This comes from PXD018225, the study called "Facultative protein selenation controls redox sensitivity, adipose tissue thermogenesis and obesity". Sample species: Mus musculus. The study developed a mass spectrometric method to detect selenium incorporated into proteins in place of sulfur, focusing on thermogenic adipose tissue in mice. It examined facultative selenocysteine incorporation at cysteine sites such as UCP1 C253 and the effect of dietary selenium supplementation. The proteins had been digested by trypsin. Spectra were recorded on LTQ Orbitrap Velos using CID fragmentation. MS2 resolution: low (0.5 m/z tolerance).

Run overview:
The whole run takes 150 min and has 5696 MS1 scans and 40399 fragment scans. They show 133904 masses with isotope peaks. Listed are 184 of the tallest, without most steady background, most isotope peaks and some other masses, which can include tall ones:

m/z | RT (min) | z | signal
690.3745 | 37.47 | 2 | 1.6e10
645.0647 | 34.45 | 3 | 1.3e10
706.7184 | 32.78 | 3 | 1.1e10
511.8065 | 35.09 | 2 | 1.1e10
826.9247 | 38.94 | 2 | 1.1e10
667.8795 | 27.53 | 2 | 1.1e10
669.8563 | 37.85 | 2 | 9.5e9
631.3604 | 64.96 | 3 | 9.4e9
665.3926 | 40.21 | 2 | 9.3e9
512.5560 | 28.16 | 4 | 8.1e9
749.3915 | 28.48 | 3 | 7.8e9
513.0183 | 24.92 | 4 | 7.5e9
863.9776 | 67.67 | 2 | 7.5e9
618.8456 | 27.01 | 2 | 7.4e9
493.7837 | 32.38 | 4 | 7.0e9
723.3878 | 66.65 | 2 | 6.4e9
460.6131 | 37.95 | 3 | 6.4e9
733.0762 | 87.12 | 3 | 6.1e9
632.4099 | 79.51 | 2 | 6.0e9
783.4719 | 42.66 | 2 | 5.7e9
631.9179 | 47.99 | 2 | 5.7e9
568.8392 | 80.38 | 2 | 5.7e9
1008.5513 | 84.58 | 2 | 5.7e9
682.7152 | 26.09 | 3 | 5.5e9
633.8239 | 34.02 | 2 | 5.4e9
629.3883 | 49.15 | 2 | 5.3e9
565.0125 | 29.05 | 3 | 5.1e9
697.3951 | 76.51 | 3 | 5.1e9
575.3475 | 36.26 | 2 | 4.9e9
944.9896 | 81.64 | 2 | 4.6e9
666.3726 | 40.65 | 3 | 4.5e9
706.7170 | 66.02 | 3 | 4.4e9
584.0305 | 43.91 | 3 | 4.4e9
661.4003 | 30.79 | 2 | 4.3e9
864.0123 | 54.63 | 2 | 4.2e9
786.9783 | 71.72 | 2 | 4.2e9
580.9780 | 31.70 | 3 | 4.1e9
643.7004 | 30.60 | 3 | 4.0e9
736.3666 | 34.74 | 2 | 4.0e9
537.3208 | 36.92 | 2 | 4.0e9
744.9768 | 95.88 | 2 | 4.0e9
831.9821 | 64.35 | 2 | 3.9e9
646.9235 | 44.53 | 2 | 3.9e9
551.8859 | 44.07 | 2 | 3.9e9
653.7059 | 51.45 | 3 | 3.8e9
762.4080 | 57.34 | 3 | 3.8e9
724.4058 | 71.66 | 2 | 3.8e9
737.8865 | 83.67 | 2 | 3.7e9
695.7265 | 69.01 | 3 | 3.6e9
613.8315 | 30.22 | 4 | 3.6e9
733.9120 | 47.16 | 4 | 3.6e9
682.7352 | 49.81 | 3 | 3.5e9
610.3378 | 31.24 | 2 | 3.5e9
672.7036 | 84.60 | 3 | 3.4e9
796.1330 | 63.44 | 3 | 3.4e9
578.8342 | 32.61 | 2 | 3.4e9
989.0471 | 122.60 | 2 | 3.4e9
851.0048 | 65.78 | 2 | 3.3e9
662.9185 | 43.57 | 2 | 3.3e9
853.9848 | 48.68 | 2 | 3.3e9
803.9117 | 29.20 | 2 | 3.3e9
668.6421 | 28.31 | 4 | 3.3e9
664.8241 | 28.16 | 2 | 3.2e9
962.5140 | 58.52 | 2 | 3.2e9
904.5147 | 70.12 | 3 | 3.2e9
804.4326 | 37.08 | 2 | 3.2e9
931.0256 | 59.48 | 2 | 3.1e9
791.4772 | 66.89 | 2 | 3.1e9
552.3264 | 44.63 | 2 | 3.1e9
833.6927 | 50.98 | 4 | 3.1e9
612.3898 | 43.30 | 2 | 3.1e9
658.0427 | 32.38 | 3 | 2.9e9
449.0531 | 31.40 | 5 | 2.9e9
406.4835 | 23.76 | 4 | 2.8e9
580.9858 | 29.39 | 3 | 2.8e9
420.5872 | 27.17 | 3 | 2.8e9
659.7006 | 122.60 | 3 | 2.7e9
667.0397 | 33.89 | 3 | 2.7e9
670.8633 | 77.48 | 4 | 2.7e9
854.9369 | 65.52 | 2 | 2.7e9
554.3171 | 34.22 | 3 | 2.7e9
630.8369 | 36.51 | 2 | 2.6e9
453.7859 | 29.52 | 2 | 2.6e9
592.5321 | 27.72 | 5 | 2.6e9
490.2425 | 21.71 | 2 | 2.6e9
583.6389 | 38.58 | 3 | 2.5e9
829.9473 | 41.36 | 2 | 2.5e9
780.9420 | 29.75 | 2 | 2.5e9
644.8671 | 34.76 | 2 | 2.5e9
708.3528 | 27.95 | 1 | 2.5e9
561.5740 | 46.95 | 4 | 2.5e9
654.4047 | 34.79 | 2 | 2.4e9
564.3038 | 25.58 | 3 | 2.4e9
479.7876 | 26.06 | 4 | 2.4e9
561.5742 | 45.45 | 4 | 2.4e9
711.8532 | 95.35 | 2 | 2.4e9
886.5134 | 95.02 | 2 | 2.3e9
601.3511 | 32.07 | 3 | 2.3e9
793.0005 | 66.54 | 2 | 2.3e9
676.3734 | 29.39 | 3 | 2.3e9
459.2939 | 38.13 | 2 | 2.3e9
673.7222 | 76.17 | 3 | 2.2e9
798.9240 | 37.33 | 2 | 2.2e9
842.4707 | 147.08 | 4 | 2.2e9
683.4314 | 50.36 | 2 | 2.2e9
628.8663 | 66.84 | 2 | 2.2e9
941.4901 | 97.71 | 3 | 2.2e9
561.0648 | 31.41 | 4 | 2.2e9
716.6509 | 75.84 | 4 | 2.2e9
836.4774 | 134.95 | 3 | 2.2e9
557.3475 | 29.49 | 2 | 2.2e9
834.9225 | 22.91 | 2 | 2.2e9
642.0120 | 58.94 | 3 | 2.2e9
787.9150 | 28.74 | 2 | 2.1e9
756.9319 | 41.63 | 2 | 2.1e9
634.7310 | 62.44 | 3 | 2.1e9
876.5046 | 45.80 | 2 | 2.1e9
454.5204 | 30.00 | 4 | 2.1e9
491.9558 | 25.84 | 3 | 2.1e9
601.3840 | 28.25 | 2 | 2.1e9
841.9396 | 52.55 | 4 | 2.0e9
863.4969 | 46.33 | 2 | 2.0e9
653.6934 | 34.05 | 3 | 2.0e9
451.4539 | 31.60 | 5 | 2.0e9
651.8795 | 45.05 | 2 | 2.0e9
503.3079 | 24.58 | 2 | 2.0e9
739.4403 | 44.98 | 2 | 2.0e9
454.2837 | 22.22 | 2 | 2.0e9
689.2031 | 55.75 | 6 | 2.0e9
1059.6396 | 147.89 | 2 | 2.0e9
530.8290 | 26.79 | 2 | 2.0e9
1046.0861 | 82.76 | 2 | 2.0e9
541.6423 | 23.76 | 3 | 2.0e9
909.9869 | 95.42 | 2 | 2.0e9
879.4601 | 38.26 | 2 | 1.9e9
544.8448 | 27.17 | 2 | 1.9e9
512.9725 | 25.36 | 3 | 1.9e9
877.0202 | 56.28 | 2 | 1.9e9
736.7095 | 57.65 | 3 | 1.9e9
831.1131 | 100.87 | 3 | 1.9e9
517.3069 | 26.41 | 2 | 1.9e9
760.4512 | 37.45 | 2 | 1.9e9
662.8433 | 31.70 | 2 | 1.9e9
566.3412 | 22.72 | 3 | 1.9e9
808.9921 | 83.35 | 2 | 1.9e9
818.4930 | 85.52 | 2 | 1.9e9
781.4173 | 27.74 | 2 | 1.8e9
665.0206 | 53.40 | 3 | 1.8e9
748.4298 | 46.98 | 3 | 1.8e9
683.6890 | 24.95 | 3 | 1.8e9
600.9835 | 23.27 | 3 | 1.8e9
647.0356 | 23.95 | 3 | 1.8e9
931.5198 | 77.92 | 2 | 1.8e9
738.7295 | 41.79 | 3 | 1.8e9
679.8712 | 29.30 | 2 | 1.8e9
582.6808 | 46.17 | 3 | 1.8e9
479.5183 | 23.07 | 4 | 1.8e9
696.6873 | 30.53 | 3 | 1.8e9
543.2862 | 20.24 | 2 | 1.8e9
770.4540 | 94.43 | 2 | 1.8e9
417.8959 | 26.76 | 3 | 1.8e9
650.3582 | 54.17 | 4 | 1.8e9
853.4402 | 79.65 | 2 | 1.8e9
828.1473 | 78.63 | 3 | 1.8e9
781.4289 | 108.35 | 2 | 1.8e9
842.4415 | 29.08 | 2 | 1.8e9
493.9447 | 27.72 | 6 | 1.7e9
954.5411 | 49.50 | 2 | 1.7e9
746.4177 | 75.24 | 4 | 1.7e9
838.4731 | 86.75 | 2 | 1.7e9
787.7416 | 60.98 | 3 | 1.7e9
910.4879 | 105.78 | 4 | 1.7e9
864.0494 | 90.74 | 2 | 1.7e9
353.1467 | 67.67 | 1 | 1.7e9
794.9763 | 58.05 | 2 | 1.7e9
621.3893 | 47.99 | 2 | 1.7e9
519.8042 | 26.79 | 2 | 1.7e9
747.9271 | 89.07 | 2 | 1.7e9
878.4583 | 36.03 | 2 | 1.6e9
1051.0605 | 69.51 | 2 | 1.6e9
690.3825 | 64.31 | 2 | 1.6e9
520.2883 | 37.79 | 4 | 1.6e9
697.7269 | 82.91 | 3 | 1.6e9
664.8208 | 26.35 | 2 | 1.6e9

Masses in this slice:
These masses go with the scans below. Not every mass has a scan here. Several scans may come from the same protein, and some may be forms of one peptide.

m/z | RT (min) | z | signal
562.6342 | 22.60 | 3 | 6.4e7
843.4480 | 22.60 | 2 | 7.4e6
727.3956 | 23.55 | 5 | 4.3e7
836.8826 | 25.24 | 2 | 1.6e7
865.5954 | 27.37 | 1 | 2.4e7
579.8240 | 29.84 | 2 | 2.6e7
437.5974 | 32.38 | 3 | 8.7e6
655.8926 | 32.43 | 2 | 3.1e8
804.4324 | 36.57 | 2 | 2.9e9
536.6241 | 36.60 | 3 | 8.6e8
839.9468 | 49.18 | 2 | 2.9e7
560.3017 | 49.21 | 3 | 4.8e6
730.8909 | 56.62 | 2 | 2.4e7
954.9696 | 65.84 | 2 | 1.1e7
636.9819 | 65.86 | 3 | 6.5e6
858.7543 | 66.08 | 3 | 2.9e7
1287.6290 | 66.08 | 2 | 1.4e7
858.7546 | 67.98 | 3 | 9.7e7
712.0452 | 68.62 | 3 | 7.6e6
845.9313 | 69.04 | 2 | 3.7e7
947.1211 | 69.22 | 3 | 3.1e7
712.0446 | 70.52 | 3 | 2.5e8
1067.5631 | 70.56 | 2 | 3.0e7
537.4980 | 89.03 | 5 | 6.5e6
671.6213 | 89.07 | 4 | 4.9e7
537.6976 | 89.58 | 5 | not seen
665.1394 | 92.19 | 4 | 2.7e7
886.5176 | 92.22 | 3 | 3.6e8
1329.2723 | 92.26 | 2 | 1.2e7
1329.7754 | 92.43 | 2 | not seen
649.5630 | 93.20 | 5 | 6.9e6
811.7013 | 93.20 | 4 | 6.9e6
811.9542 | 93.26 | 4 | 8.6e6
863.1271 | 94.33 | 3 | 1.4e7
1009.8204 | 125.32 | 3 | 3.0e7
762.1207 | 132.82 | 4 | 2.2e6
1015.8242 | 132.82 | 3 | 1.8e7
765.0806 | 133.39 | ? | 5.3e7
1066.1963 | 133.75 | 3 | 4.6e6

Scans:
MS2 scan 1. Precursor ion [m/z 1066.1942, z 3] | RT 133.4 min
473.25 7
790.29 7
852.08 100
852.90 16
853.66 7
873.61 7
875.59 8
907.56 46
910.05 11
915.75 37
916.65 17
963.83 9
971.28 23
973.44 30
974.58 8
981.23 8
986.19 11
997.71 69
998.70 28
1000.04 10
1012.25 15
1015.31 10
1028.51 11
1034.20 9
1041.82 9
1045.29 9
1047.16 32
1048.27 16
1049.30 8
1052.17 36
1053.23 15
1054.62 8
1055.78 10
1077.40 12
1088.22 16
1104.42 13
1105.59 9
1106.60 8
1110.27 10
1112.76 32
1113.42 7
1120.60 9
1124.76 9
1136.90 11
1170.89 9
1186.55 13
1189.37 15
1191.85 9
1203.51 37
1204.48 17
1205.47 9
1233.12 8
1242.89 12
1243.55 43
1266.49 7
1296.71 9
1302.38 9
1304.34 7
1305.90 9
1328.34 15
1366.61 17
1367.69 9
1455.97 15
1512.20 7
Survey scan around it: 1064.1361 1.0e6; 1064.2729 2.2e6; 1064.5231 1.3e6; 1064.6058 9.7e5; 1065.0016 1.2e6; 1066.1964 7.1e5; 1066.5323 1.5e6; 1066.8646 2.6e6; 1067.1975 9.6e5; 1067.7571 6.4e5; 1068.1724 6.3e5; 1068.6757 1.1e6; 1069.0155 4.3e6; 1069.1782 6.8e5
Candidate: C[+125.0477]LEAGINFMVYQPTPWEASSDSIK[+229.1629]R
Confidence: probable
Fragment ions: y13++ (852.08) | y14++ (915.75) | b8 (973.44) | b8 13C (974.58) | y15++ (997.71) | y16++ (1047.16) | b9 (1104.42) | b9 13C (1105.59) | y17++ (1112.76) | b10-NH3 or y18++ (1186.55) | b10 (1203.51) | b10 13C (1204.48) | b21++ (1233.12) | y19++ (1243.55) | y21++ (1328.34) | b11 (1366.61) | b11 13C (1367.69) | b24++ (1512.20)

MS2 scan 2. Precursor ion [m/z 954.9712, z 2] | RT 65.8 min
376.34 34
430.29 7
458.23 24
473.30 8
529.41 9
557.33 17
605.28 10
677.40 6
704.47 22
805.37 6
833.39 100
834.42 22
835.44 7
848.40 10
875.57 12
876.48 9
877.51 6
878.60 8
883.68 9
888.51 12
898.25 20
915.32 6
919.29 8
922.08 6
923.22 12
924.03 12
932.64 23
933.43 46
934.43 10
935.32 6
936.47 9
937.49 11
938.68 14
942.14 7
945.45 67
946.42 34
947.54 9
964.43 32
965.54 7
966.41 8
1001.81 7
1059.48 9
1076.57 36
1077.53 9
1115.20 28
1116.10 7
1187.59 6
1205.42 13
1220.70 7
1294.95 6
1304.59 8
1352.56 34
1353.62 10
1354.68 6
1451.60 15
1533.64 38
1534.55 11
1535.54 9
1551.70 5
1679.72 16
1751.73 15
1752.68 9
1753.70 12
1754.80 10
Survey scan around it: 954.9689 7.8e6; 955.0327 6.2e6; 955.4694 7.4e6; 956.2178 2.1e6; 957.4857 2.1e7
Candidate: [+229.1629]-C[+125.0477]VFEMPNENDK[+229.1629]
Confidence: confident
Fragment ions: y1 (376.34) | a1 (430.29) | b1 (458.23) | a2 (529.41) | b2 (557.33) | y3 (605.28) | b3 (704.47) | a4 (805.37) | b4 (833.39) | b4 13C (834.42) | y5 (848.40) | a5 (936.47) | y6 (945.45) | b5 (964.43) | b5 13C (965.54) | y7-NH3 (1059.48) | y7 (1076.57) | y7 13C (1077.53) | y8-H2O (1187.59) | y8 (1205.42) | b8 (1304.59) | y9 (1352.56) | y9 13C (1353.62) | y10 (1451.60) | b10 (1533.64) | b10 13C (1534.55)

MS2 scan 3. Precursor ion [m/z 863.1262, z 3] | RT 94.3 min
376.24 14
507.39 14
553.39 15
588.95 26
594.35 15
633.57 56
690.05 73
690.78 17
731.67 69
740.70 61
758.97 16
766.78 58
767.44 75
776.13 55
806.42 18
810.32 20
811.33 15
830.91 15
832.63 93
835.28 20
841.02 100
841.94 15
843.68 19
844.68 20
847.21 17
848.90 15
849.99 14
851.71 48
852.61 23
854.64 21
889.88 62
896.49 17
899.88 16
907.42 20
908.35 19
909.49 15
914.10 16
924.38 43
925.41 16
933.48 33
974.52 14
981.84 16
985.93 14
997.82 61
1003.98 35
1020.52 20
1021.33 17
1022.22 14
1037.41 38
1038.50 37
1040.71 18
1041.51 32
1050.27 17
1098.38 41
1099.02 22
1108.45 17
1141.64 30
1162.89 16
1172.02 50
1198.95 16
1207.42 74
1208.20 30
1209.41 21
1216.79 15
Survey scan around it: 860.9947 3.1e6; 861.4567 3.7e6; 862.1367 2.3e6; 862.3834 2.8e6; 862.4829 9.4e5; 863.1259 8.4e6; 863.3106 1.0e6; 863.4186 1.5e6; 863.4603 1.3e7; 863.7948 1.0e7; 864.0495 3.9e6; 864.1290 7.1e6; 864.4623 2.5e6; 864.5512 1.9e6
Candidate: [+229.1629]-LHPMSQLSAAITALNSESNFAR
Confidence: confident
Fragment ions: y3-NH3 (376.24) | y4 (507.39) | y5 (594.35) | b10++ (633.57) | b11++ (690.05) | b12++ (740.70) | b13++ (776.13) | y7 (810.32) | b14++ (832.63) | b15++ (889.88) | y8-NH3 (907.42) | y8 (924.38) | y8 13C (925.41) | b16++ (933.48) | b17++ (997.82) | y9-NH3 (1020.52) | y9 (1037.41) | b18++ (1041.51) | b19++ (1098.38) | y10 (1108.45) | b20++ (1172.02) | b21++ (1207.42)

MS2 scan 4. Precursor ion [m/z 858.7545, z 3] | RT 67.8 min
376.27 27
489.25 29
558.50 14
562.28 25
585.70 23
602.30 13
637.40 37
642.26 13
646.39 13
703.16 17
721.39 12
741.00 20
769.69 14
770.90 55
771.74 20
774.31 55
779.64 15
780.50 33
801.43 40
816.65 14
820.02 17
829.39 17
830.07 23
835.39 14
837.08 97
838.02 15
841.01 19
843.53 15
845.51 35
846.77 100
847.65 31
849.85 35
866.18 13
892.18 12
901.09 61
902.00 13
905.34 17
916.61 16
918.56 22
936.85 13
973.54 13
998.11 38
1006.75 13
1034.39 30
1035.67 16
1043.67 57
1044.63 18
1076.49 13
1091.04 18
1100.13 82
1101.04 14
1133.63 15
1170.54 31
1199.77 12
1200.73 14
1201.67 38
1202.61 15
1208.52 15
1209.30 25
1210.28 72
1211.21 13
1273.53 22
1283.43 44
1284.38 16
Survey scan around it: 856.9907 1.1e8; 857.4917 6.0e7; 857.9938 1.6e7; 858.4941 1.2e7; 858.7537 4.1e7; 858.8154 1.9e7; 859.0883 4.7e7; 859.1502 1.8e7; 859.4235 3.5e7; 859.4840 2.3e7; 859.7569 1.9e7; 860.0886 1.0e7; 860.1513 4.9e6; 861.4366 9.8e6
Candidate: [+229.1629]-GPC[+125.0477]VSENEIGTGGTC[+125.0477]QWK[+229.1629]
Confidence: probable
Fragment ions: y1 (376.27) | y2 (562.28) | b9++ (642.26) | y9++ (646.39) | y10++ (703.16) | b11++ (721.39) | b12-H2O++ (741.00) | b14-H2O++ (820.02) | y4 (918.56) | b16-H2O++ (998.11) | y6 (1076.49) | b17-H2O++ (1091.04) | b17++ (1100.13) | y7 (1133.63) | b8 (1170.54) | b9 (1283.43) | b9 13C (1284.38)

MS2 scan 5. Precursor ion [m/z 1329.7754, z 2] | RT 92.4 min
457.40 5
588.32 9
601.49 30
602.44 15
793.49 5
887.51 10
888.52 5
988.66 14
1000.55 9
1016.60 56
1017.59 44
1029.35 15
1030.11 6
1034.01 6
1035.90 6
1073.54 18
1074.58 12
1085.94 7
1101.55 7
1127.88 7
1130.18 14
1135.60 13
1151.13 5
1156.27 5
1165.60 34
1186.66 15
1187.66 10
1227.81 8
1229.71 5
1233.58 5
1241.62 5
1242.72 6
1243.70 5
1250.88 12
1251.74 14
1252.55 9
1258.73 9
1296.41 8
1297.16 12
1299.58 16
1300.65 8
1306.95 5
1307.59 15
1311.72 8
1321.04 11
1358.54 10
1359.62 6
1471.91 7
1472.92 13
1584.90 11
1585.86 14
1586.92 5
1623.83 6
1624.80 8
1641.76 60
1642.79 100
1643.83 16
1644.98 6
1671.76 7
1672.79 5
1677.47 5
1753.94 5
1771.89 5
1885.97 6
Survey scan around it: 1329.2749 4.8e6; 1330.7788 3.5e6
Candidate: [+229.1629]-VAGMAK[+229.1629]PNMIISVN[+0.9840]GDLVTIR
Confidence: possible
Competing matches: [+229.1629]-VAGMAK[+229.1629]PNMIISVNGDLVTIR picked at isotope +1 [unlikely]; [+229.1629]-VAGMAK[+229.1629]PN[+0.9840]MIISVNGDLVTIR [unlikely]
Deamidation and a 13C precursor both add about 1 Da.
Fragment ions under the best match: b3 (457.40) | b4 (588.32) | y5 (601.49) | y5 13C (602.44) | a6 (988.66) | y16++ (1000.55) | b6 (1016.60) | b6 13C (1017.59) | y10 (1074.58) | y18++ (1101.55) | y19++ (1130.18) | b18++ (1135.60) | y20++ (1165.60) | y11 (1187.66) | b8 (1227.81) | b20++ (1242.72) | p-H2O++ (1321.04) | b9 (1358.54) | b9 13C (1359.62) | b10 (1471.91) | b11 (1584.90) | y15-H2O (1624.80) | y15 (1642.79) | y15 13C (1643.83) | b13-NH3 (1753.94) | b14 (1885.97)

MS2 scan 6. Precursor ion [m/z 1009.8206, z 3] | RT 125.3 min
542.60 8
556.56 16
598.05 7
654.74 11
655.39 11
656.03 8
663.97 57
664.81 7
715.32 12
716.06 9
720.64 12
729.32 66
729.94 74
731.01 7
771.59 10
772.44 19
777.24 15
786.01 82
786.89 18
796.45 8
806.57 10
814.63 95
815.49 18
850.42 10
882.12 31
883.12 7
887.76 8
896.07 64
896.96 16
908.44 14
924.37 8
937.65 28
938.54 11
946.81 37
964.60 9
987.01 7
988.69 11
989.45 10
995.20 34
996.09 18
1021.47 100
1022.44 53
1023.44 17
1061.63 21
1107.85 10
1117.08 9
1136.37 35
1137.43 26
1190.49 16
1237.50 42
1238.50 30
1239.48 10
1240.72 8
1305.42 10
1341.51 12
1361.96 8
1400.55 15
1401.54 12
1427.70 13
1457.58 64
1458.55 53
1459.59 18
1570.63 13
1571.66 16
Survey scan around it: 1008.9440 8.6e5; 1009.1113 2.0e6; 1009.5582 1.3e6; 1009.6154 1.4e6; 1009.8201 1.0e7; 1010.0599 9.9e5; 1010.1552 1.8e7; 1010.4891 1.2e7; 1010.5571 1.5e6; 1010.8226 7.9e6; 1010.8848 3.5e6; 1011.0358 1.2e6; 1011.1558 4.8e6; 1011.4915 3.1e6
Candidate: [+229.1629]-LD[-18.0106]WSHNFTNMLGYTDPQFTELMR
Confidence: possible
Competing matches: [+229.1629]-LDWS[-18.0106]HNFTNMLGYTDPQFTELMR [unlikely]; [+229.1629]-LDWSHNFT[-18.0106]NMLGYTDPQFTELMR [unlikely]
Too few site-determining ions to place the modification firmly.
Fragment ions under the best match: b9++ (663.97) | y12++ or b10++ (729.32) | y19+++ (772.44) | y13++ or b11++ (786.01) | y6 (796.45) | b12++ (814.63) | b5 (850.42) | b13++ (896.07) | y15++ (908.44) | y7 (924.37) | b14++ (946.81) | y8 (1021.47) | y8 13C (1022.44) | y9 (1136.37) | y9 13C (1137.43) | b18++ (1190.49) | y10 (1237.50) | y10 13C (1238.50) | b20++ (1305.42) | b21++ (1361.96) | y11 (1400.55) | y11 13C (1401.54) | y12 or b10 (1457.58) | y13 or b11 (1570.63)

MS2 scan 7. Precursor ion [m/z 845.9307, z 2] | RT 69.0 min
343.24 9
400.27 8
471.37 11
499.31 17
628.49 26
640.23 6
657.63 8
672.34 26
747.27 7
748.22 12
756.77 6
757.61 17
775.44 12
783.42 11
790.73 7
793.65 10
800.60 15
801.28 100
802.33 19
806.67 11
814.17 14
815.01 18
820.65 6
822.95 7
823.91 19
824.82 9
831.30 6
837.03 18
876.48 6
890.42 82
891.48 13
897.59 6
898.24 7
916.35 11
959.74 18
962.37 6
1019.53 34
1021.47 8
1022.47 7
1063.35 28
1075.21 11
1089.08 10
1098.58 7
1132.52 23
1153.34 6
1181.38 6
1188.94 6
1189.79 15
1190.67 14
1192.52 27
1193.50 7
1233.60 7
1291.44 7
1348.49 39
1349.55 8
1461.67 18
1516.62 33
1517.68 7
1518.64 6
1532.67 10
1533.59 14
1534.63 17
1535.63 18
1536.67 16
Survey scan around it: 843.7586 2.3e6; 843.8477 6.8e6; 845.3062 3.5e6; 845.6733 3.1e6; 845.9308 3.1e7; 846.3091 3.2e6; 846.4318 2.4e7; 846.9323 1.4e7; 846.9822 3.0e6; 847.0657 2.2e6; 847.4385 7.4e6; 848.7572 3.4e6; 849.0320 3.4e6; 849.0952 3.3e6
Candidate: [+229.1629]-LGVEFDEITADD[-18.0106]R
Confidence: possible
Competing matches: [+229.1629]-LGVEFDEITAD[-18.0106]DR [possible]
Too few site-determining ions to place the modification firmly.
Fragment ions under the best match: b1 (343.24) | b2 (400.27) | a3 (471.37) | b3 (499.31) | b4 (628.49) | y6 (672.34) | a5 (747.27) | b5 (775.44) | y7 (801.28) | y7 13C (802.33) | p-H2O++ (837.03) | b6 (890.42) | b6 13C (891.48) | y8-H2O (898.24) | y8 (916.35) | b7 (1019.53) | y9 (1063.35) | b8 (1132.52) | y10 (1192.52) | y10 13C (1193.50) | b9 (1233.60) | y11 (1291.44) | y12 (1348.49) | y12 13C (1349.55) | b12 (1516.62) | b12 13C (1517.68)

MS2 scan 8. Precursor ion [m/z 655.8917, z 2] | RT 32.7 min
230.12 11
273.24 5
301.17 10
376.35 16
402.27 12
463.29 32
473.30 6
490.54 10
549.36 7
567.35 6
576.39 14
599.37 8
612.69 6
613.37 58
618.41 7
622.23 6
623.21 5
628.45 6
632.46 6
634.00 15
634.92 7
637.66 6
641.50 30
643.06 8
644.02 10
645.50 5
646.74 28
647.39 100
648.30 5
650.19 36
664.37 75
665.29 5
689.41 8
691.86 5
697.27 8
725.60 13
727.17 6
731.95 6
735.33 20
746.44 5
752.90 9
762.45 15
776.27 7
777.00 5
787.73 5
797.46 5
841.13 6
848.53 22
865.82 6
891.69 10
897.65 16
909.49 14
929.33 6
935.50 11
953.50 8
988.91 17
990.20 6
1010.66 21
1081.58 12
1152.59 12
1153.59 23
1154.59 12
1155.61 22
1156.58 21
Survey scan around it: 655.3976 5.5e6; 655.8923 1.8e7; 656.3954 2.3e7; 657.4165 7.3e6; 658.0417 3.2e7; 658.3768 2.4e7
Candidate: [+229.1629]-ATFDAISK[+229.1629]
Confidence: confident
Fragment ions: a1 (273.24) | b1 (301.17) | y1 (376.35) | b2 (402.27) | y2 (463.29) | b3 (549.36) | y3 (576.39) | p-H2O++ (646.74) | y4 (647.39) | y4 13C (648.30) | b4 (664.37) | b4 13C (665.29) | b5 (735.33) | y5 (762.45) | b6 (848.53) | y6 (909.49) | b7 (935.50) | y7 (1010.66)

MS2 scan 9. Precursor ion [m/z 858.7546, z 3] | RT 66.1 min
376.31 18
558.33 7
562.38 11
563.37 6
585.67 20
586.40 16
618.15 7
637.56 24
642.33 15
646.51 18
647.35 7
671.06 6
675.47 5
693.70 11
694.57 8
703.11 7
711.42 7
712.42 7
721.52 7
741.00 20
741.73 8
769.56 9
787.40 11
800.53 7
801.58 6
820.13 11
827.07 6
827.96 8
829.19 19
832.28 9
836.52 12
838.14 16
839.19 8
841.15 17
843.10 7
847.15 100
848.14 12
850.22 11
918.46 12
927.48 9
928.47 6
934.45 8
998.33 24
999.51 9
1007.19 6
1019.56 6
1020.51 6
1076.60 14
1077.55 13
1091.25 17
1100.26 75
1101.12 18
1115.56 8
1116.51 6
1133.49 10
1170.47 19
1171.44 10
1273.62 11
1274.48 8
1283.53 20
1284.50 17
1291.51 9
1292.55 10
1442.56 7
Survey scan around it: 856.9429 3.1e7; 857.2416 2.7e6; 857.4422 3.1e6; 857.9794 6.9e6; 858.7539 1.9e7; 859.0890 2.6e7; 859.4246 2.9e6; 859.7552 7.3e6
The same precursor as scan 4, but 2 min earlier. The peaks in common include scan 4's b17++, y1, y2, y4, y6, y7, y9++ and y10++.
Candidate: [+229.1629]-GPC[+125.0477]VSENEIGTGGTC[+125.0477]QWK[+229.1629]
Confidence: confident
Fragment ions: y1 (376.31) | y2 (562.38) | y8++ (618.15) | b9++ (642.33) | y9++ (646.51) | b10++ (671.06) | y10++ (703.11) | b4 (711.42) | b11-H2O++ (712.42) | b11++ (721.52) | b12-H2O++ (741.00) | b13-H2O++ (769.56) | b14-H2O++ (820.13) | b14++ (829.19) | y4 (918.46) | b6 (927.48) | b6 13C (928.47) | b16++ (1007.19) | y5 (1019.56) | y6 (1076.60) | b17-H2O++ (1091.25) | b17++ (1100.26) | y7-H2O (1115.56) | y7 (1133.49) | b8 (1170.47) | b8 13C (1171.44) | b9 (1283.53) | b9 13C (1284.50) | y9 (1291.51)

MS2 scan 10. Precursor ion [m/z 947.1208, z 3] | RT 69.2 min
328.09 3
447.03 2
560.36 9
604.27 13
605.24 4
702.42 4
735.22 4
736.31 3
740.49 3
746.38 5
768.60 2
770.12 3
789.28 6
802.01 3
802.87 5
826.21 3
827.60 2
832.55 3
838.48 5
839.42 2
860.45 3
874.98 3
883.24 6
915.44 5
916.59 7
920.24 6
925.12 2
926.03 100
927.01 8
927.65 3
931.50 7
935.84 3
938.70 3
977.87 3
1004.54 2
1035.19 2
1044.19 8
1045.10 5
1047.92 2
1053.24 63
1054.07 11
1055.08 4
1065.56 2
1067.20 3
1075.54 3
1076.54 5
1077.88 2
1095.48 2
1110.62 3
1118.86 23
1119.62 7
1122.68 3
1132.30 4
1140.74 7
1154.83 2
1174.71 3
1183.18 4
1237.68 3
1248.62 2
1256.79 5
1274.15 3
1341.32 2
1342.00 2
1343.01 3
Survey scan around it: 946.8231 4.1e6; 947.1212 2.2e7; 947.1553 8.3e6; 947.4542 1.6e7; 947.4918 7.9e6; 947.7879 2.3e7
Candidate: C[+125.0477]VFEMPNENDK[+229.1629]LNDM[+15.9949]EPSK[+229.1629]
Confidence: confident
Fragment ions: b2 (328.09) | y3 (560.36) | b4 (604.27) | b4 13C (605.24) | b5 (735.22) | y9++ (768.60) | y13++ (1004.54) | y14-H2O++ (1044.19) | y14++ (1053.24) | y7 (1065.56) | b8 (1075.54) | y15++ (1118.86) | b16++ (1140.74) | y16++ (1183.18) | y17++ (1256.79)

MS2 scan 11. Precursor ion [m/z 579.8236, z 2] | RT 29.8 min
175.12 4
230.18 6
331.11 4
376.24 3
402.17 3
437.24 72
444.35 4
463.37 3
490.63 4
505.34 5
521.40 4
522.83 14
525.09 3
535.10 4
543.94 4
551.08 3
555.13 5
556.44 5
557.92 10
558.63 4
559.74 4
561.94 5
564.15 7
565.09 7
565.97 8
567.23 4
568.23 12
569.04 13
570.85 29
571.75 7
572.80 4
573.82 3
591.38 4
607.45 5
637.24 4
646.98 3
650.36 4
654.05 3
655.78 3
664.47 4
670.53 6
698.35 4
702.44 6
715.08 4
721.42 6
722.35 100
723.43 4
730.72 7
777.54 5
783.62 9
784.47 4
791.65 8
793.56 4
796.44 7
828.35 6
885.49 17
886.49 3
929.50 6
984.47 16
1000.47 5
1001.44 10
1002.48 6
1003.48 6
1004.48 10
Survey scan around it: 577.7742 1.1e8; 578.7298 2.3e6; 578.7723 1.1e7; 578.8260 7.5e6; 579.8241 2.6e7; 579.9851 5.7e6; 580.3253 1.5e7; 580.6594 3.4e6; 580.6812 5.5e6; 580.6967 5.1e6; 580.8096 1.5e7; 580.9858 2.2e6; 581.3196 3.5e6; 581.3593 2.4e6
Candidate: [+229.1629]-TIYDYVR
Confidence: likely
Fragment ions: y1 (175.12) | b1 (331.11) | y3 (437.24) | b2 (444.35) | p-H2O++ (570.85) | b3 (607.45) | y5-NH3 (698.35) | b4 (722.35) | b4 13C (723.43) | y6 (828.35) | b5 (885.49) | b5 13C (886.49) | b6 (984.47)

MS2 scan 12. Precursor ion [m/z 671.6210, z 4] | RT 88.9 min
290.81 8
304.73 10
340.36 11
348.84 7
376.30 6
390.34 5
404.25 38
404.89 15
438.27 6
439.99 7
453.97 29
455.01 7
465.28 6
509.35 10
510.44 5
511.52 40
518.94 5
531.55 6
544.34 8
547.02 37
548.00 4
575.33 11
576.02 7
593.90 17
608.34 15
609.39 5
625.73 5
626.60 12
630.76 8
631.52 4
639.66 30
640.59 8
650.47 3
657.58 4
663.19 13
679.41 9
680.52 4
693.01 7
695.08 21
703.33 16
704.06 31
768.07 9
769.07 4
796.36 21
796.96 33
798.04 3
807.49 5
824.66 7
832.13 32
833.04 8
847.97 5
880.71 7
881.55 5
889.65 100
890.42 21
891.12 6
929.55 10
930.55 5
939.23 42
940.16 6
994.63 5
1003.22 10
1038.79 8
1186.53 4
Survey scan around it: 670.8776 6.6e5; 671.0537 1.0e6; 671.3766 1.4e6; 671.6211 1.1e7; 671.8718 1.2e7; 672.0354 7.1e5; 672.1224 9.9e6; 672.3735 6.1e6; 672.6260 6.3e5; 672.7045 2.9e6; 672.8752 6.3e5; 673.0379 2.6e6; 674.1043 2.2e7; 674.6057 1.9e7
Candidate: [+229.1629]-AHAVAQVDAWQQLQTFFHK[+229.1629]
Confidence: confident
Fragment ions: b4++ (304.73) | b5++ (340.36) | y1 (376.30) | b6++ or y4++ (404.25) | b2 (438.27) | b7++ (453.97) | b3 (509.35) | b8++ (511.52) | y6++ (518.94) | b9++ (547.02) | y7++ (575.33) | b4 (608.34) | b4 13C (609.39) | y13+++ (626.60) | y8++ or b10++ (639.66) | b5 (679.41) | b5 13C (680.52) | y9++ (703.33) | b11++ (704.06) | b12++ (768.07) | y10++ (796.36) | b13++ (824.66) | y11++ (832.13) | y12++ (889.65) | y13++ or b15++ (939.23) | y14++ (1003.22) | y15++ (1038.79)

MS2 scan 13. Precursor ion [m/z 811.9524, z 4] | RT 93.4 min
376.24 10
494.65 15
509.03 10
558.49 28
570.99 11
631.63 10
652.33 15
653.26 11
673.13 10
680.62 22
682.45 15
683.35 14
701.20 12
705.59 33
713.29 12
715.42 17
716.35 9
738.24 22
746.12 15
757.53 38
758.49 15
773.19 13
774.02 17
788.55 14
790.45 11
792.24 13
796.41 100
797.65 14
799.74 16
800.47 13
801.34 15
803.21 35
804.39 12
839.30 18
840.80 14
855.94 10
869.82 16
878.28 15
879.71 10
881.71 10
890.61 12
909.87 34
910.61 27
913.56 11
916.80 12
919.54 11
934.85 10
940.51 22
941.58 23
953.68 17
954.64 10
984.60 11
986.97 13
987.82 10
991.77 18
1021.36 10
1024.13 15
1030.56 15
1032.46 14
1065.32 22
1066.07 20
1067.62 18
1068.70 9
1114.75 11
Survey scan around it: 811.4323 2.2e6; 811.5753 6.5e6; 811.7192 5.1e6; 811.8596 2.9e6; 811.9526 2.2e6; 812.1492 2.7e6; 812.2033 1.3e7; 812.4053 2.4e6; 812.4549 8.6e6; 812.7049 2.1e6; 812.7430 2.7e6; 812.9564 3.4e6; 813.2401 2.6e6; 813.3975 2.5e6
Candidate: [+229.1629]-AAAHC[+125.0477]AHVFTTVSQITAIEAQHLLK[+229.1629] picked at isotope +1
Confidence: probable
Fragment ions: y1 (376.24) | b7++ (509.03) | b8++ (558.49) | b10++ (682.45) | y16++ (991.77) | b17++ (1032.46) | y17++ (1065.32) | y7 (1067.62) | y7 13C (1068.70) | y18++ (1114.75)

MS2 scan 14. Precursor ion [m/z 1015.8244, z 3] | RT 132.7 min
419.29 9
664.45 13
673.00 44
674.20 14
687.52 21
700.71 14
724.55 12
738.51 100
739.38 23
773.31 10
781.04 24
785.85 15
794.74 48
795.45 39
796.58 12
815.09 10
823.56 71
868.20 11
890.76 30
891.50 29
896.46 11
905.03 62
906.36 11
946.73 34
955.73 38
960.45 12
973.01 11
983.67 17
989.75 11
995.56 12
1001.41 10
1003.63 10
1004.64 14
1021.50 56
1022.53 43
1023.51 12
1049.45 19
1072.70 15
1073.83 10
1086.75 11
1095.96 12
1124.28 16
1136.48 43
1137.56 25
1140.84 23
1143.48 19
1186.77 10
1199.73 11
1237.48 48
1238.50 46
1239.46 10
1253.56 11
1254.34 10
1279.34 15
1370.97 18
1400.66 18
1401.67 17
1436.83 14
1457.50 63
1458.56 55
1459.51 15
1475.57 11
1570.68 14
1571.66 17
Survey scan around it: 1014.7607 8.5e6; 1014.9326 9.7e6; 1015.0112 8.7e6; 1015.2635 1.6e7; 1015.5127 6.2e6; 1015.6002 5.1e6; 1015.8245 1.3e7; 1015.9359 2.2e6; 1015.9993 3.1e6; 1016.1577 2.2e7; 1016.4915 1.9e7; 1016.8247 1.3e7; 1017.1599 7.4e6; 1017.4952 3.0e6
Candidate: [+229.1629]-LDWSHNFTNMLGYTDPQFTELMR
Confidence: confident
Fragment ions: y3 (419.29) | b9++ (673.00) | y11++ (700.71) | b10++ (738.51) | y13++ or b11-H2O++ (785.85) | b11++ (794.74) | b12++ (823.56) | b5 (868.20) | b13++ (905.03) | y7-H2O (906.36) | b14++ (955.73) | y8 (1021.50) | y8 13C (1022.53) | y9 (1136.48) | y9 13C (1137.56) | y10 (1237.48) | y10 13C (1238.50) | b21++ (1370.97) | y11 (1400.66) | y11 13C (1401.67) | y12 (1457.50) | y12 13C (1458.56) | b10 (1475.57) | y13 (1570.68)

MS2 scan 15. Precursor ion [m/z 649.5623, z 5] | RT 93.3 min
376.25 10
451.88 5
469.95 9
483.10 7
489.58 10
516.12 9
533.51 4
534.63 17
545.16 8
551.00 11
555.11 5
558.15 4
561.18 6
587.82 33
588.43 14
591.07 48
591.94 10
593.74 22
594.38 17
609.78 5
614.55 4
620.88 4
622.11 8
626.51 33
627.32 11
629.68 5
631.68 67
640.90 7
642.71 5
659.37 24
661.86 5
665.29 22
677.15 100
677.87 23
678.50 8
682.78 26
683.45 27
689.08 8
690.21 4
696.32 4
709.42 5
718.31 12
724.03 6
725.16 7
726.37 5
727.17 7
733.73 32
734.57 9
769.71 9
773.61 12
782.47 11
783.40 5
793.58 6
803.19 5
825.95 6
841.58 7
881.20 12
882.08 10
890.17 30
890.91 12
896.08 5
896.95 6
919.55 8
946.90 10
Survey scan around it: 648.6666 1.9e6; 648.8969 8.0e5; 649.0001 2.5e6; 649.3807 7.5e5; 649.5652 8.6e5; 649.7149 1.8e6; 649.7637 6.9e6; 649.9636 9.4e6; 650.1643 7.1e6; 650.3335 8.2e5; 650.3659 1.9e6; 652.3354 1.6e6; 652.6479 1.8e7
Candidate: [+229.1629]-AAAHC[+125.0477]AHVFTTVSQITAIEAQHLLK[+229.1629]
Confidence: probable
Fragment ions: y1 (376.25) | y6++ (469.95) | y8++ (591.07) | y9++ (626.51) | b15+++ or b9++ (631.68) | b16+++ (665.29) | y10++ (677.15) | y11++ (733.73) | b19+++ (769.71) | b12-H2O++ (773.61) | b12++ (782.47) | b13++ (825.95) | b14++ (890.17) | y14++ (890.91) | b15++ (946.90)

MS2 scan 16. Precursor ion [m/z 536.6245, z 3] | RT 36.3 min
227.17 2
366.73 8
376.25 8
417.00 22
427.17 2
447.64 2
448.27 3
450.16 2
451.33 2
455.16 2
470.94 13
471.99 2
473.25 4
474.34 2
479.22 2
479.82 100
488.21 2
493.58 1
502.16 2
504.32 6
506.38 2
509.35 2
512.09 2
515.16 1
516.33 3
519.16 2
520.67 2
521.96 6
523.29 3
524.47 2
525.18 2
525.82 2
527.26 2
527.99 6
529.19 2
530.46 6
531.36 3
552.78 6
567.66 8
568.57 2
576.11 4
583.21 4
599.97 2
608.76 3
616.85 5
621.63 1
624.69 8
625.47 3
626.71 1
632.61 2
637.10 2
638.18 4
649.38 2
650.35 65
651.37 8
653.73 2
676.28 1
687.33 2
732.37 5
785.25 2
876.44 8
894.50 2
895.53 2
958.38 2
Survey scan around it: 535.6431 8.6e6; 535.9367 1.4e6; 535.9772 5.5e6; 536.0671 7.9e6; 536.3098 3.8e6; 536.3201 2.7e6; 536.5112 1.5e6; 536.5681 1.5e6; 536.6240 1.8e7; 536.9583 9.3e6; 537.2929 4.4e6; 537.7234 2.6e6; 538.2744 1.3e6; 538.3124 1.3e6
Candidate: [+229.1629]-GYSIPEC[+125.0477]QK[+229.1629]
Confidence: confident
Fragment ions: y3++ (366.73) | y1 (376.25) | b2 (450.16) | y5-H2O++ (470.94) | y5++ (479.82) | y2 (504.32) | a3 (509.35) | b7++ (552.78) | b8++ (616.85) | b4 (650.35) | b4 13C (651.37) | y3 (732.37) | b6 (876.44) | y5 (958.38)

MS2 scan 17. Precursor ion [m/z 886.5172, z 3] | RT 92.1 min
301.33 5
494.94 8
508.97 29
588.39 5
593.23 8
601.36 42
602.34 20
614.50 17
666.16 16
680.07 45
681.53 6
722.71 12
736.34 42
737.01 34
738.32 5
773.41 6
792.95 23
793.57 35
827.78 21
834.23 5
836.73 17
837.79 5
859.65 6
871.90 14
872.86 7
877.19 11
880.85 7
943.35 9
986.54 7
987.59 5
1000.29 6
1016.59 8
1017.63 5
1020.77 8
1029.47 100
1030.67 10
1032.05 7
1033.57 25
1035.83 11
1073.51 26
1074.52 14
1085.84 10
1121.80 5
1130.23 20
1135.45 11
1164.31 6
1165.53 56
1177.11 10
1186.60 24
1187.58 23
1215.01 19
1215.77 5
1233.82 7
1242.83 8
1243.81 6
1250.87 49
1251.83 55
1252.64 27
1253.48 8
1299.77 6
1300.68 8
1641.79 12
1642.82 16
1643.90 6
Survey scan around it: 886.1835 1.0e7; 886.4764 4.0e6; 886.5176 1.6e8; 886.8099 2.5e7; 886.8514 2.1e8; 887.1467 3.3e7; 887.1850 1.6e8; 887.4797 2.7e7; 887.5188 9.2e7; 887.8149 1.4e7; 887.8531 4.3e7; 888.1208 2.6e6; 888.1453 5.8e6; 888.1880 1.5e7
Candidate: [+229.1629]-VAGMAK[+229.1629]PNMIISVNGDLVTIR
Confidence: confident
Fragment ions: b6++ (508.97) | b4 (588.39) | y5 (601.36) | y5 13C (602.34) | b8++ (614.50) | b9++ (680.07) | b10++ (736.34) | y7 (773.41) | b11++ (792.95) | b12-H2O++ or b12-NH3++ (827.78) | b12++ (836.73) | b13-H2O++ (877.19) | b14++ (943.35) | y9 (986.54) | y9 13C (987.59) | y16++ (1000.29) | b6 (1016.59) | b6 13C (1017.63) | b16++ (1029.47) | y17++ (1035.83) | y10 (1073.51) | y10 13C (1074.52) | b17++ (1085.84) | b18++ (1135.45) | y20++ (1165.53) | b19-NH3++ or b19-H2O++ (1177.11) | y11 (1186.60) | y11 13C (1187.58) | y12 (1299.77) | y15 (1641.79)

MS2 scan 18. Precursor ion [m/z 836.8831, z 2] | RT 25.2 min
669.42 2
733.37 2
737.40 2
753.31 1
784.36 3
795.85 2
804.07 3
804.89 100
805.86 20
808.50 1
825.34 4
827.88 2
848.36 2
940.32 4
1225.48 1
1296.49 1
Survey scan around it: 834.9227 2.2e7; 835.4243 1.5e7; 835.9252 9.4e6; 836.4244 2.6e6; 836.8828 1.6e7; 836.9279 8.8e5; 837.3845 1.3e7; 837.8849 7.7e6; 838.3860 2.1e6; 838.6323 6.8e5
Candidate: [+229.1629]-M[+15.9949]AGIDDC[+125.0477]YTSAR
Confidence: probable
Fragment ions: b5 (733.37) | y6 (825.34) | b6 (848.36) | y7 (940.32)

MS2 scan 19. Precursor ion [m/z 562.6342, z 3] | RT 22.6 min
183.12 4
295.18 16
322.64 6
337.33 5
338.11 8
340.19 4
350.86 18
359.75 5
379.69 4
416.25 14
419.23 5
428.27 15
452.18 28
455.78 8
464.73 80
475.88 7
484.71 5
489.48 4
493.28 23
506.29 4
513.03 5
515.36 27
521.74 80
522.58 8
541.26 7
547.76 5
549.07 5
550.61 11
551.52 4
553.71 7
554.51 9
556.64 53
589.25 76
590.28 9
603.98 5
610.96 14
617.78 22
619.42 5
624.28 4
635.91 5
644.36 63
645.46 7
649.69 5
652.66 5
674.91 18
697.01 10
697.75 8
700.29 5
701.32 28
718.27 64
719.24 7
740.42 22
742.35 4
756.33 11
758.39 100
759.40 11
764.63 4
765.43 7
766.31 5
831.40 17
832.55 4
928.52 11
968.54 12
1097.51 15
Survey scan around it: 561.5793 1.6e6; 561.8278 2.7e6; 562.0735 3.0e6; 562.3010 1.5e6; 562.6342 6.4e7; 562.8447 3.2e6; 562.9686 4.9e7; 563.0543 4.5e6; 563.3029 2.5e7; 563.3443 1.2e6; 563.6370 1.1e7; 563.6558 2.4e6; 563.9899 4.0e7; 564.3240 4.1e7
Candidate: [+229.1629]-SVVEGGPLEHNYR
Confidence: confident
Fragment ions: y4++ (295.18) | y2 (338.11) | y5++ (359.75) | b6++ (379.69) | b2 (416.25) | b7-H2O++ (419.23) | b7++ (428.27) | y3 (452.18) | y7-H2O++ (455.78) | y7++ (464.73) | b8-H2O++ (475.88) | y8++ (493.28) | b3 (515.36) | y9++ (521.74) | p-H2O+++ (556.64) | y4 (589.25) | y4 13C (590.28) | b10++ (617.78) | y11++ (635.91) | b4 (644.36) | b4 13C (645.46) | b11++ (674.91) | y5-H2O (700.29) | b5 or y5-NH3 (701.32) | y5 (718.27) | y5 13C (719.24) | b6-H2O (740.42) | b12++ (756.33) | b6 (758.39) | b6 13C (759.40) | y6 (831.40) | y6 13C (832.55) | y7 (928.52) | b8 (968.54) | b9 (1097.51)

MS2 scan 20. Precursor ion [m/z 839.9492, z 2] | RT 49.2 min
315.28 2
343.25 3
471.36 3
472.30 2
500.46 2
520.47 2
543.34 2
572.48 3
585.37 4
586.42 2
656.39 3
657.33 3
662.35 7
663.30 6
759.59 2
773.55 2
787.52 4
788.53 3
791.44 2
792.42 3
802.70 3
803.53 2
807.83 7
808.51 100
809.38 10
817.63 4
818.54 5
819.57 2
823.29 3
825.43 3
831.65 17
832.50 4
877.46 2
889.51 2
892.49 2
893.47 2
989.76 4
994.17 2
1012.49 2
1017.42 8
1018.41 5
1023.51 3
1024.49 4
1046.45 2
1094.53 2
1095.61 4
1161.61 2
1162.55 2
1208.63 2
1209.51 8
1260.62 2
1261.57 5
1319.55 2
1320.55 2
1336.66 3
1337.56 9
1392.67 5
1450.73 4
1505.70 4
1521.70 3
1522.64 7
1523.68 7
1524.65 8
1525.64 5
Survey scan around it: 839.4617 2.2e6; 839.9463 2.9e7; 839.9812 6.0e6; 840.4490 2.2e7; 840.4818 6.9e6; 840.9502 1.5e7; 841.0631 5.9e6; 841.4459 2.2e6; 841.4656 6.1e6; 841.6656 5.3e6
Candidate: [+229.1629]-LQNAMTESGVMLR
Confidence: confident
Fragment ions: a1 (315.28) | b1 (343.25) | b2 (471.36) | b3 (585.37) | b4 (656.39) | y6 (662.35) | b5 (787.52) | y8 (892.49) | b7 (1017.42) | b7 13C (1018.41) | y9 (1023.51) | b9 (1161.61) | y11 (1208.63) | b10 (1260.62) | y12 (1336.66)

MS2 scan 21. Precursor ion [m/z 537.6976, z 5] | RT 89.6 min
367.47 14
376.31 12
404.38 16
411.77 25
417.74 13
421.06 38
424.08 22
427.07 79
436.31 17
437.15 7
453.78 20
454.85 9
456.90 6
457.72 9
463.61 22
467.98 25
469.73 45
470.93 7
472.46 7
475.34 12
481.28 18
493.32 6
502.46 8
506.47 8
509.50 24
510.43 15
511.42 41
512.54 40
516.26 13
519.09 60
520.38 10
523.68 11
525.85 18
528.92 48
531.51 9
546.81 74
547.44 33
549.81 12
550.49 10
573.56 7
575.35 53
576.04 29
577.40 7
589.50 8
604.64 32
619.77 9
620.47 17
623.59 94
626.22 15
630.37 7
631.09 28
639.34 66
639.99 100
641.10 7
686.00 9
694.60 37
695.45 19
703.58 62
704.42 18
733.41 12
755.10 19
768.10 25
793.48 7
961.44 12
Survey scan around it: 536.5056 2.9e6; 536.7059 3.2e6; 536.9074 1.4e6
Candidate: [+229.1629]-AHAVAQVDAWQQLQTFFHK[+229.1629] picked at isotope +1
Confidence: probable
Competing matches: [+229.1629]-AHAVAQVDAWQ[+0.9840]QLQTFFHK[+229.1629] [unlikely]
Deamidation and a 13C precursor both add about 1 Da.
Fragment ions under the best match: y1 (376.31) | b6++ or y4++ (404.38) | b7++ (453.78) | a3 (481.28) | b3 (509.50) | b8++ (511.42) | y6++ (519.09) | y10+++ (531.51) | b9++ (546.81) | y7++ (575.35) | b10++ (639.99) | y9++ (703.58) | b12++ (768.10)

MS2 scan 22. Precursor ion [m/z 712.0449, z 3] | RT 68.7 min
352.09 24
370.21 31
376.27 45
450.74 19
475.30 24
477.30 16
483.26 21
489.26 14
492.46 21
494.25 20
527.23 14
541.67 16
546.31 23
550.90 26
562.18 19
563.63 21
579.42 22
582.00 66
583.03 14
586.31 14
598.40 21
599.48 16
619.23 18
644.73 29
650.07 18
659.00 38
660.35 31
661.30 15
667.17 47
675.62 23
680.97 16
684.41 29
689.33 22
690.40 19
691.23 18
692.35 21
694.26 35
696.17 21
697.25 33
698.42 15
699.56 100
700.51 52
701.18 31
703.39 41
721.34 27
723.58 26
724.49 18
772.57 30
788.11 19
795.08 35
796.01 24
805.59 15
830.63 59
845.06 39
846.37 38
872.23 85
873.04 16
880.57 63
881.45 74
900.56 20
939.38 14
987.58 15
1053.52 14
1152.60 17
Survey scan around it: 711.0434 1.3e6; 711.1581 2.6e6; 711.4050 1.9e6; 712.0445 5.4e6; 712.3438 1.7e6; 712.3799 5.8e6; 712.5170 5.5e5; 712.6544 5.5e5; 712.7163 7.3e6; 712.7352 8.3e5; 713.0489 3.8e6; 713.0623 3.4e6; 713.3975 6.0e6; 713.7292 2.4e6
Candidate: C[+125.0477]YPAELHLVHWNAVK[+229.1629]
Confidence: confident
Fragment ions: y1 (376.27) | y2 (475.30) | b3 (489.26) | y6++ or b11+++ (492.46) | b8++ (527.23) | y7++ (541.67) | y3 (546.31) | y13+++ (582.00) | y8++ (598.40) | b10++ (644.73) | y4 (660.35) | y4 13C (661.30) | y9++ (667.17) | b5 (689.33) | y10++ (723.58) | y11++ (788.11) | b12++ (795.08) | b13++ (830.63) | y5 (846.37) | y13++ (872.23) | b7 (939.38)

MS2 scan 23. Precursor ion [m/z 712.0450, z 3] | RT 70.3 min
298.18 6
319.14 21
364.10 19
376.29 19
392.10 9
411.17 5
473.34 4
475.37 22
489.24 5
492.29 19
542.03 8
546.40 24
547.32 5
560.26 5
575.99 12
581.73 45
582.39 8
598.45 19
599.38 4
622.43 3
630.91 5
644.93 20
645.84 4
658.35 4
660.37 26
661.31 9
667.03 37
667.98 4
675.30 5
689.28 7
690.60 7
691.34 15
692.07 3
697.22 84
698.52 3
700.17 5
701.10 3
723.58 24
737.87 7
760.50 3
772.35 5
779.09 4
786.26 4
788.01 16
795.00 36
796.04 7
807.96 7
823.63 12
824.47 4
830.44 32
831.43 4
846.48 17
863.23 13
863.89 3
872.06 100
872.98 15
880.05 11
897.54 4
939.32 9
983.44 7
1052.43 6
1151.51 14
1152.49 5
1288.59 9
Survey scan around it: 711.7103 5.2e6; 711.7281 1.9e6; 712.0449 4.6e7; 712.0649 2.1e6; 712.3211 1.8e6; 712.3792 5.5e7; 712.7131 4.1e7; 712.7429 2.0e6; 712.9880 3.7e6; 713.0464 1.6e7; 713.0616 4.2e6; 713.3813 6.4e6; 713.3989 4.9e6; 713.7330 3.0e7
Same precursor as scan 22, but 2 min later. The peaks in common include scan 22's y5, y7++, y8++, y9++, y10++, y11++, y13++ and y13+++.
Candidate: C[+125.0477]YPAELHLVHWNAVK[+229.1629]
Confidence: confident
Fragment ions: a2 (364.10) | y1 (376.29) | b2 (392.10) | y2 (475.37) | b3 (489.24) | y6++ or b11+++ (492.29) | y7++ (542.03) | y3 (546.40) | y3 13C (547.32) | b4 (560.26) | y13+++ (581.73) | y8++ (598.45) | b10++ (644.93) | y4 (660.37) | y9++ (667.03) | b5 (689.28) | y10++ (723.58) | b11++ (737.87) | y11++ (788.01) | b12++ (795.00) | y12++ (823.63) | b13++ (830.44) | y5 (846.48) | y13-H2O++ (863.23) | y13++ (872.06) | b14++ (880.05) | b7 (939.32) | y6 (983.44) | b8 (1052.43) | b9 (1151.51) | b9 13C (1152.49) | b10 (1288.59)

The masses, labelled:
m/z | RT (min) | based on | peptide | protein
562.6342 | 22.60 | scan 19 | [+229.1629]-SVVEGGPLEHNYR | Ca5b
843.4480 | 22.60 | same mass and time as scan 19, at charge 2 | [+229.1629]-SVVEGGPLEHNYR | Ca5b
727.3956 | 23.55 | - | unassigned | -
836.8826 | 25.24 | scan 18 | [+229.1629]-M[+15.9949]AGIDDC[+125.0477]YTSAR | Rps2
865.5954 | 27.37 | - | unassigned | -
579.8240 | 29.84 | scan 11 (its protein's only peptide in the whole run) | [+229.1629]-TIYDYVR (uncertain) | Arel1, if the peptide is right (rests on one peptide)
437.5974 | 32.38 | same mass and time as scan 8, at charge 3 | [+229.1629]-ATFDAISK[+229.1629] | Rps2
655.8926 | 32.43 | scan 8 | [+229.1629]-ATFDAISK[+229.1629] | Rps2
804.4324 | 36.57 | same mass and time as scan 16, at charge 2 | [+229.1629]-GYSIPEC[+125.0477]QK[+229.1629] | Cs
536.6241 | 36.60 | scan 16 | [+229.1629]-GYSIPEC[+125.0477]QK[+229.1629] | Cs
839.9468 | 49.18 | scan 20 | [+229.1629]-LQNAMTESGVMLR | Mrpl18
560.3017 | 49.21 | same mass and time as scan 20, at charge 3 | [+229.1629]-LQNAMTESGVMLR | Mrpl18
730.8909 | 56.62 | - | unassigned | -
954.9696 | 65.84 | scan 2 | [+229.1629]-C[+125.0477]VFEMPNENDK[+229.1629] | Vapa
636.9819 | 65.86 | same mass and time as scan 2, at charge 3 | [+229.1629]-C[+125.0477]VFEMPNENDK[+229.1629] | Vapa
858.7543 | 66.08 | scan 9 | [+229.1629]-GPC[+125.0477]VSENEIGTGGTC[+125.0477]QWK[+229.1629] | Sec23a
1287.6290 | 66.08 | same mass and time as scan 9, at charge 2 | [+229.1629]-GPC[+125.0477]VSENEIGTGGTC[+125.0477]QWK[+229.1629] | Sec23a
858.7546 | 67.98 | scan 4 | [+229.1629]-GPC[+125.0477]VSENEIGTGGTC[+125.0477]QWK[+229.1629] | Sec23a
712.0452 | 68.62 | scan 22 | C[+125.0477]YPAELHLVHWNAVK[+229.1629] | Ca5b
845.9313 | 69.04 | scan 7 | [+229.1629]-LGVEFDEITADD[-18.0106]R (site uncertain) | Fabp4
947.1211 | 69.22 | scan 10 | C[+125.0477]VFEMPNENDK[+229.1629]LNDM[+15.9949]EPSK[+229.1629] | Vapa
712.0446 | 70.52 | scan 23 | C[+125.0477]YPAELHLVHWNAVK[+229.1629] | Ca5b
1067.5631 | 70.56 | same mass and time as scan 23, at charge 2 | C[+125.0477]YPAELHLVHWNAVK[+229.1629] | Ca5b
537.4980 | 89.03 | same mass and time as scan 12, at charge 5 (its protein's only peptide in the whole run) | [+229.1629]-AHAVAQVDAWQQLQTFFHK[+229.1629] | Acot2 (rests on one peptide)
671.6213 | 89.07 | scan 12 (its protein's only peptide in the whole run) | [+229.1629]-AHAVAQVDAWQQLQTFFHK[+229.1629] | Acot2 (rests on one peptide)
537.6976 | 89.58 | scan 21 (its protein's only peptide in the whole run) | [+229.1629]-AHAVAQVDAWQQLQTFFHK[+229.1629] picked at isotope +1 | Acot2 (rests on one peptide)
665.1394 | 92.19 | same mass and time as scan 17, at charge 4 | [+229.1629]-VAGMAK[+229.1629]PNMIISVNGDLVTIR | Fabp4
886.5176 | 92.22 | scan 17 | [+229.1629]-VAGMAK[+229.1629]PNMIISVNGDLVTIR | Fabp4
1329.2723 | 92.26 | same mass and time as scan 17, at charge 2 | [+229.1629]-VAGMAK[+229.1629]PNMIISVNGDLVTIR | Fabp4
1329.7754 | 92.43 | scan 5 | [+229.1629]-VAGMAK[+229.1629]PNMIISVN[+0.9840]GDLVTIR (uncertain) | Fabp4
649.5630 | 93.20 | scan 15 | [+229.1629]-AAAHC[+125.0477]AHVFTTVSQITAIEAQHLLK[+229.1629] | Gys1
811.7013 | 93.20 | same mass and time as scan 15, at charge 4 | [+229.1629]-AAAHC[+125.0477]AHVFTTVSQITAIEAQHLLK[+229.1629] | Gys1
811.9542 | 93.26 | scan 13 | [+229.1629]-AAAHC[+125.0477]AHVFTTVSQITAIEAQHLLK[+229.1629] picked at isotope +1 | Gys1
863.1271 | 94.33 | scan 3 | [+229.1629]-LHPMSQLSAAITALNSESNFAR | Cs
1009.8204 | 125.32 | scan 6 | [+229.1629]-LD[-18.0106]WSHNFTNMLGYTDPQFTELMR (site uncertain) | Cs
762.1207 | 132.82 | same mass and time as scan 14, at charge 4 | [+229.1629]-LDWSHNFTNMLGYTDPQFTELMR | Cs
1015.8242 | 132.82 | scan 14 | [+229.1629]-LDWSHNFTNMLGYTDPQFTELMR | Cs
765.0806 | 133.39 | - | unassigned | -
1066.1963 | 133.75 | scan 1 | C[+125.0477]LEAGINFMVYQPTPWEASSDSIK[+229.1629]R | Mrpl18

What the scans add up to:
- Scans 1 and 20: 2 peptides of Large ribosomal subunit protein uL18m (Mrpl18, Q9CQL5). These scans cover residues 136-173 of its 180 residues.
- Scans 2 and 10: 2 peptides of Vesicle-associated membrane protein-associated protein A (Vapa, Q9WV55). These scans cover residues 128-146 of its 249 residues.
- Scans 3, 6, 14 and 16: 3 peptides of Citrate synthase, mitochondrial (Cs, Q9CZU6). These scans cover residues 95-103, 162-183 and 234-256 of its 464 residues.
- Scans 5, 7 and 17: 2 peptides of Fatty acid-binding protein, adipocyte (Fabp4, P04117). These scans cover residues 33-53 and 67-79 of its 132 residues.
- Scans 8 and 18: 2 peptides of Small ribosomal subunit protein uS5 (Rps2, P25444). These scans cover residues 216-227 and 239-246 of its 293 residues.
- Scans 19, 22 and 23: 2 peptides of Carbonic anhydrase 5B, mitochondrial (Ca5b, Q9QZA0). These scans cover residues 113-125 and 149-163 of its 317 residues.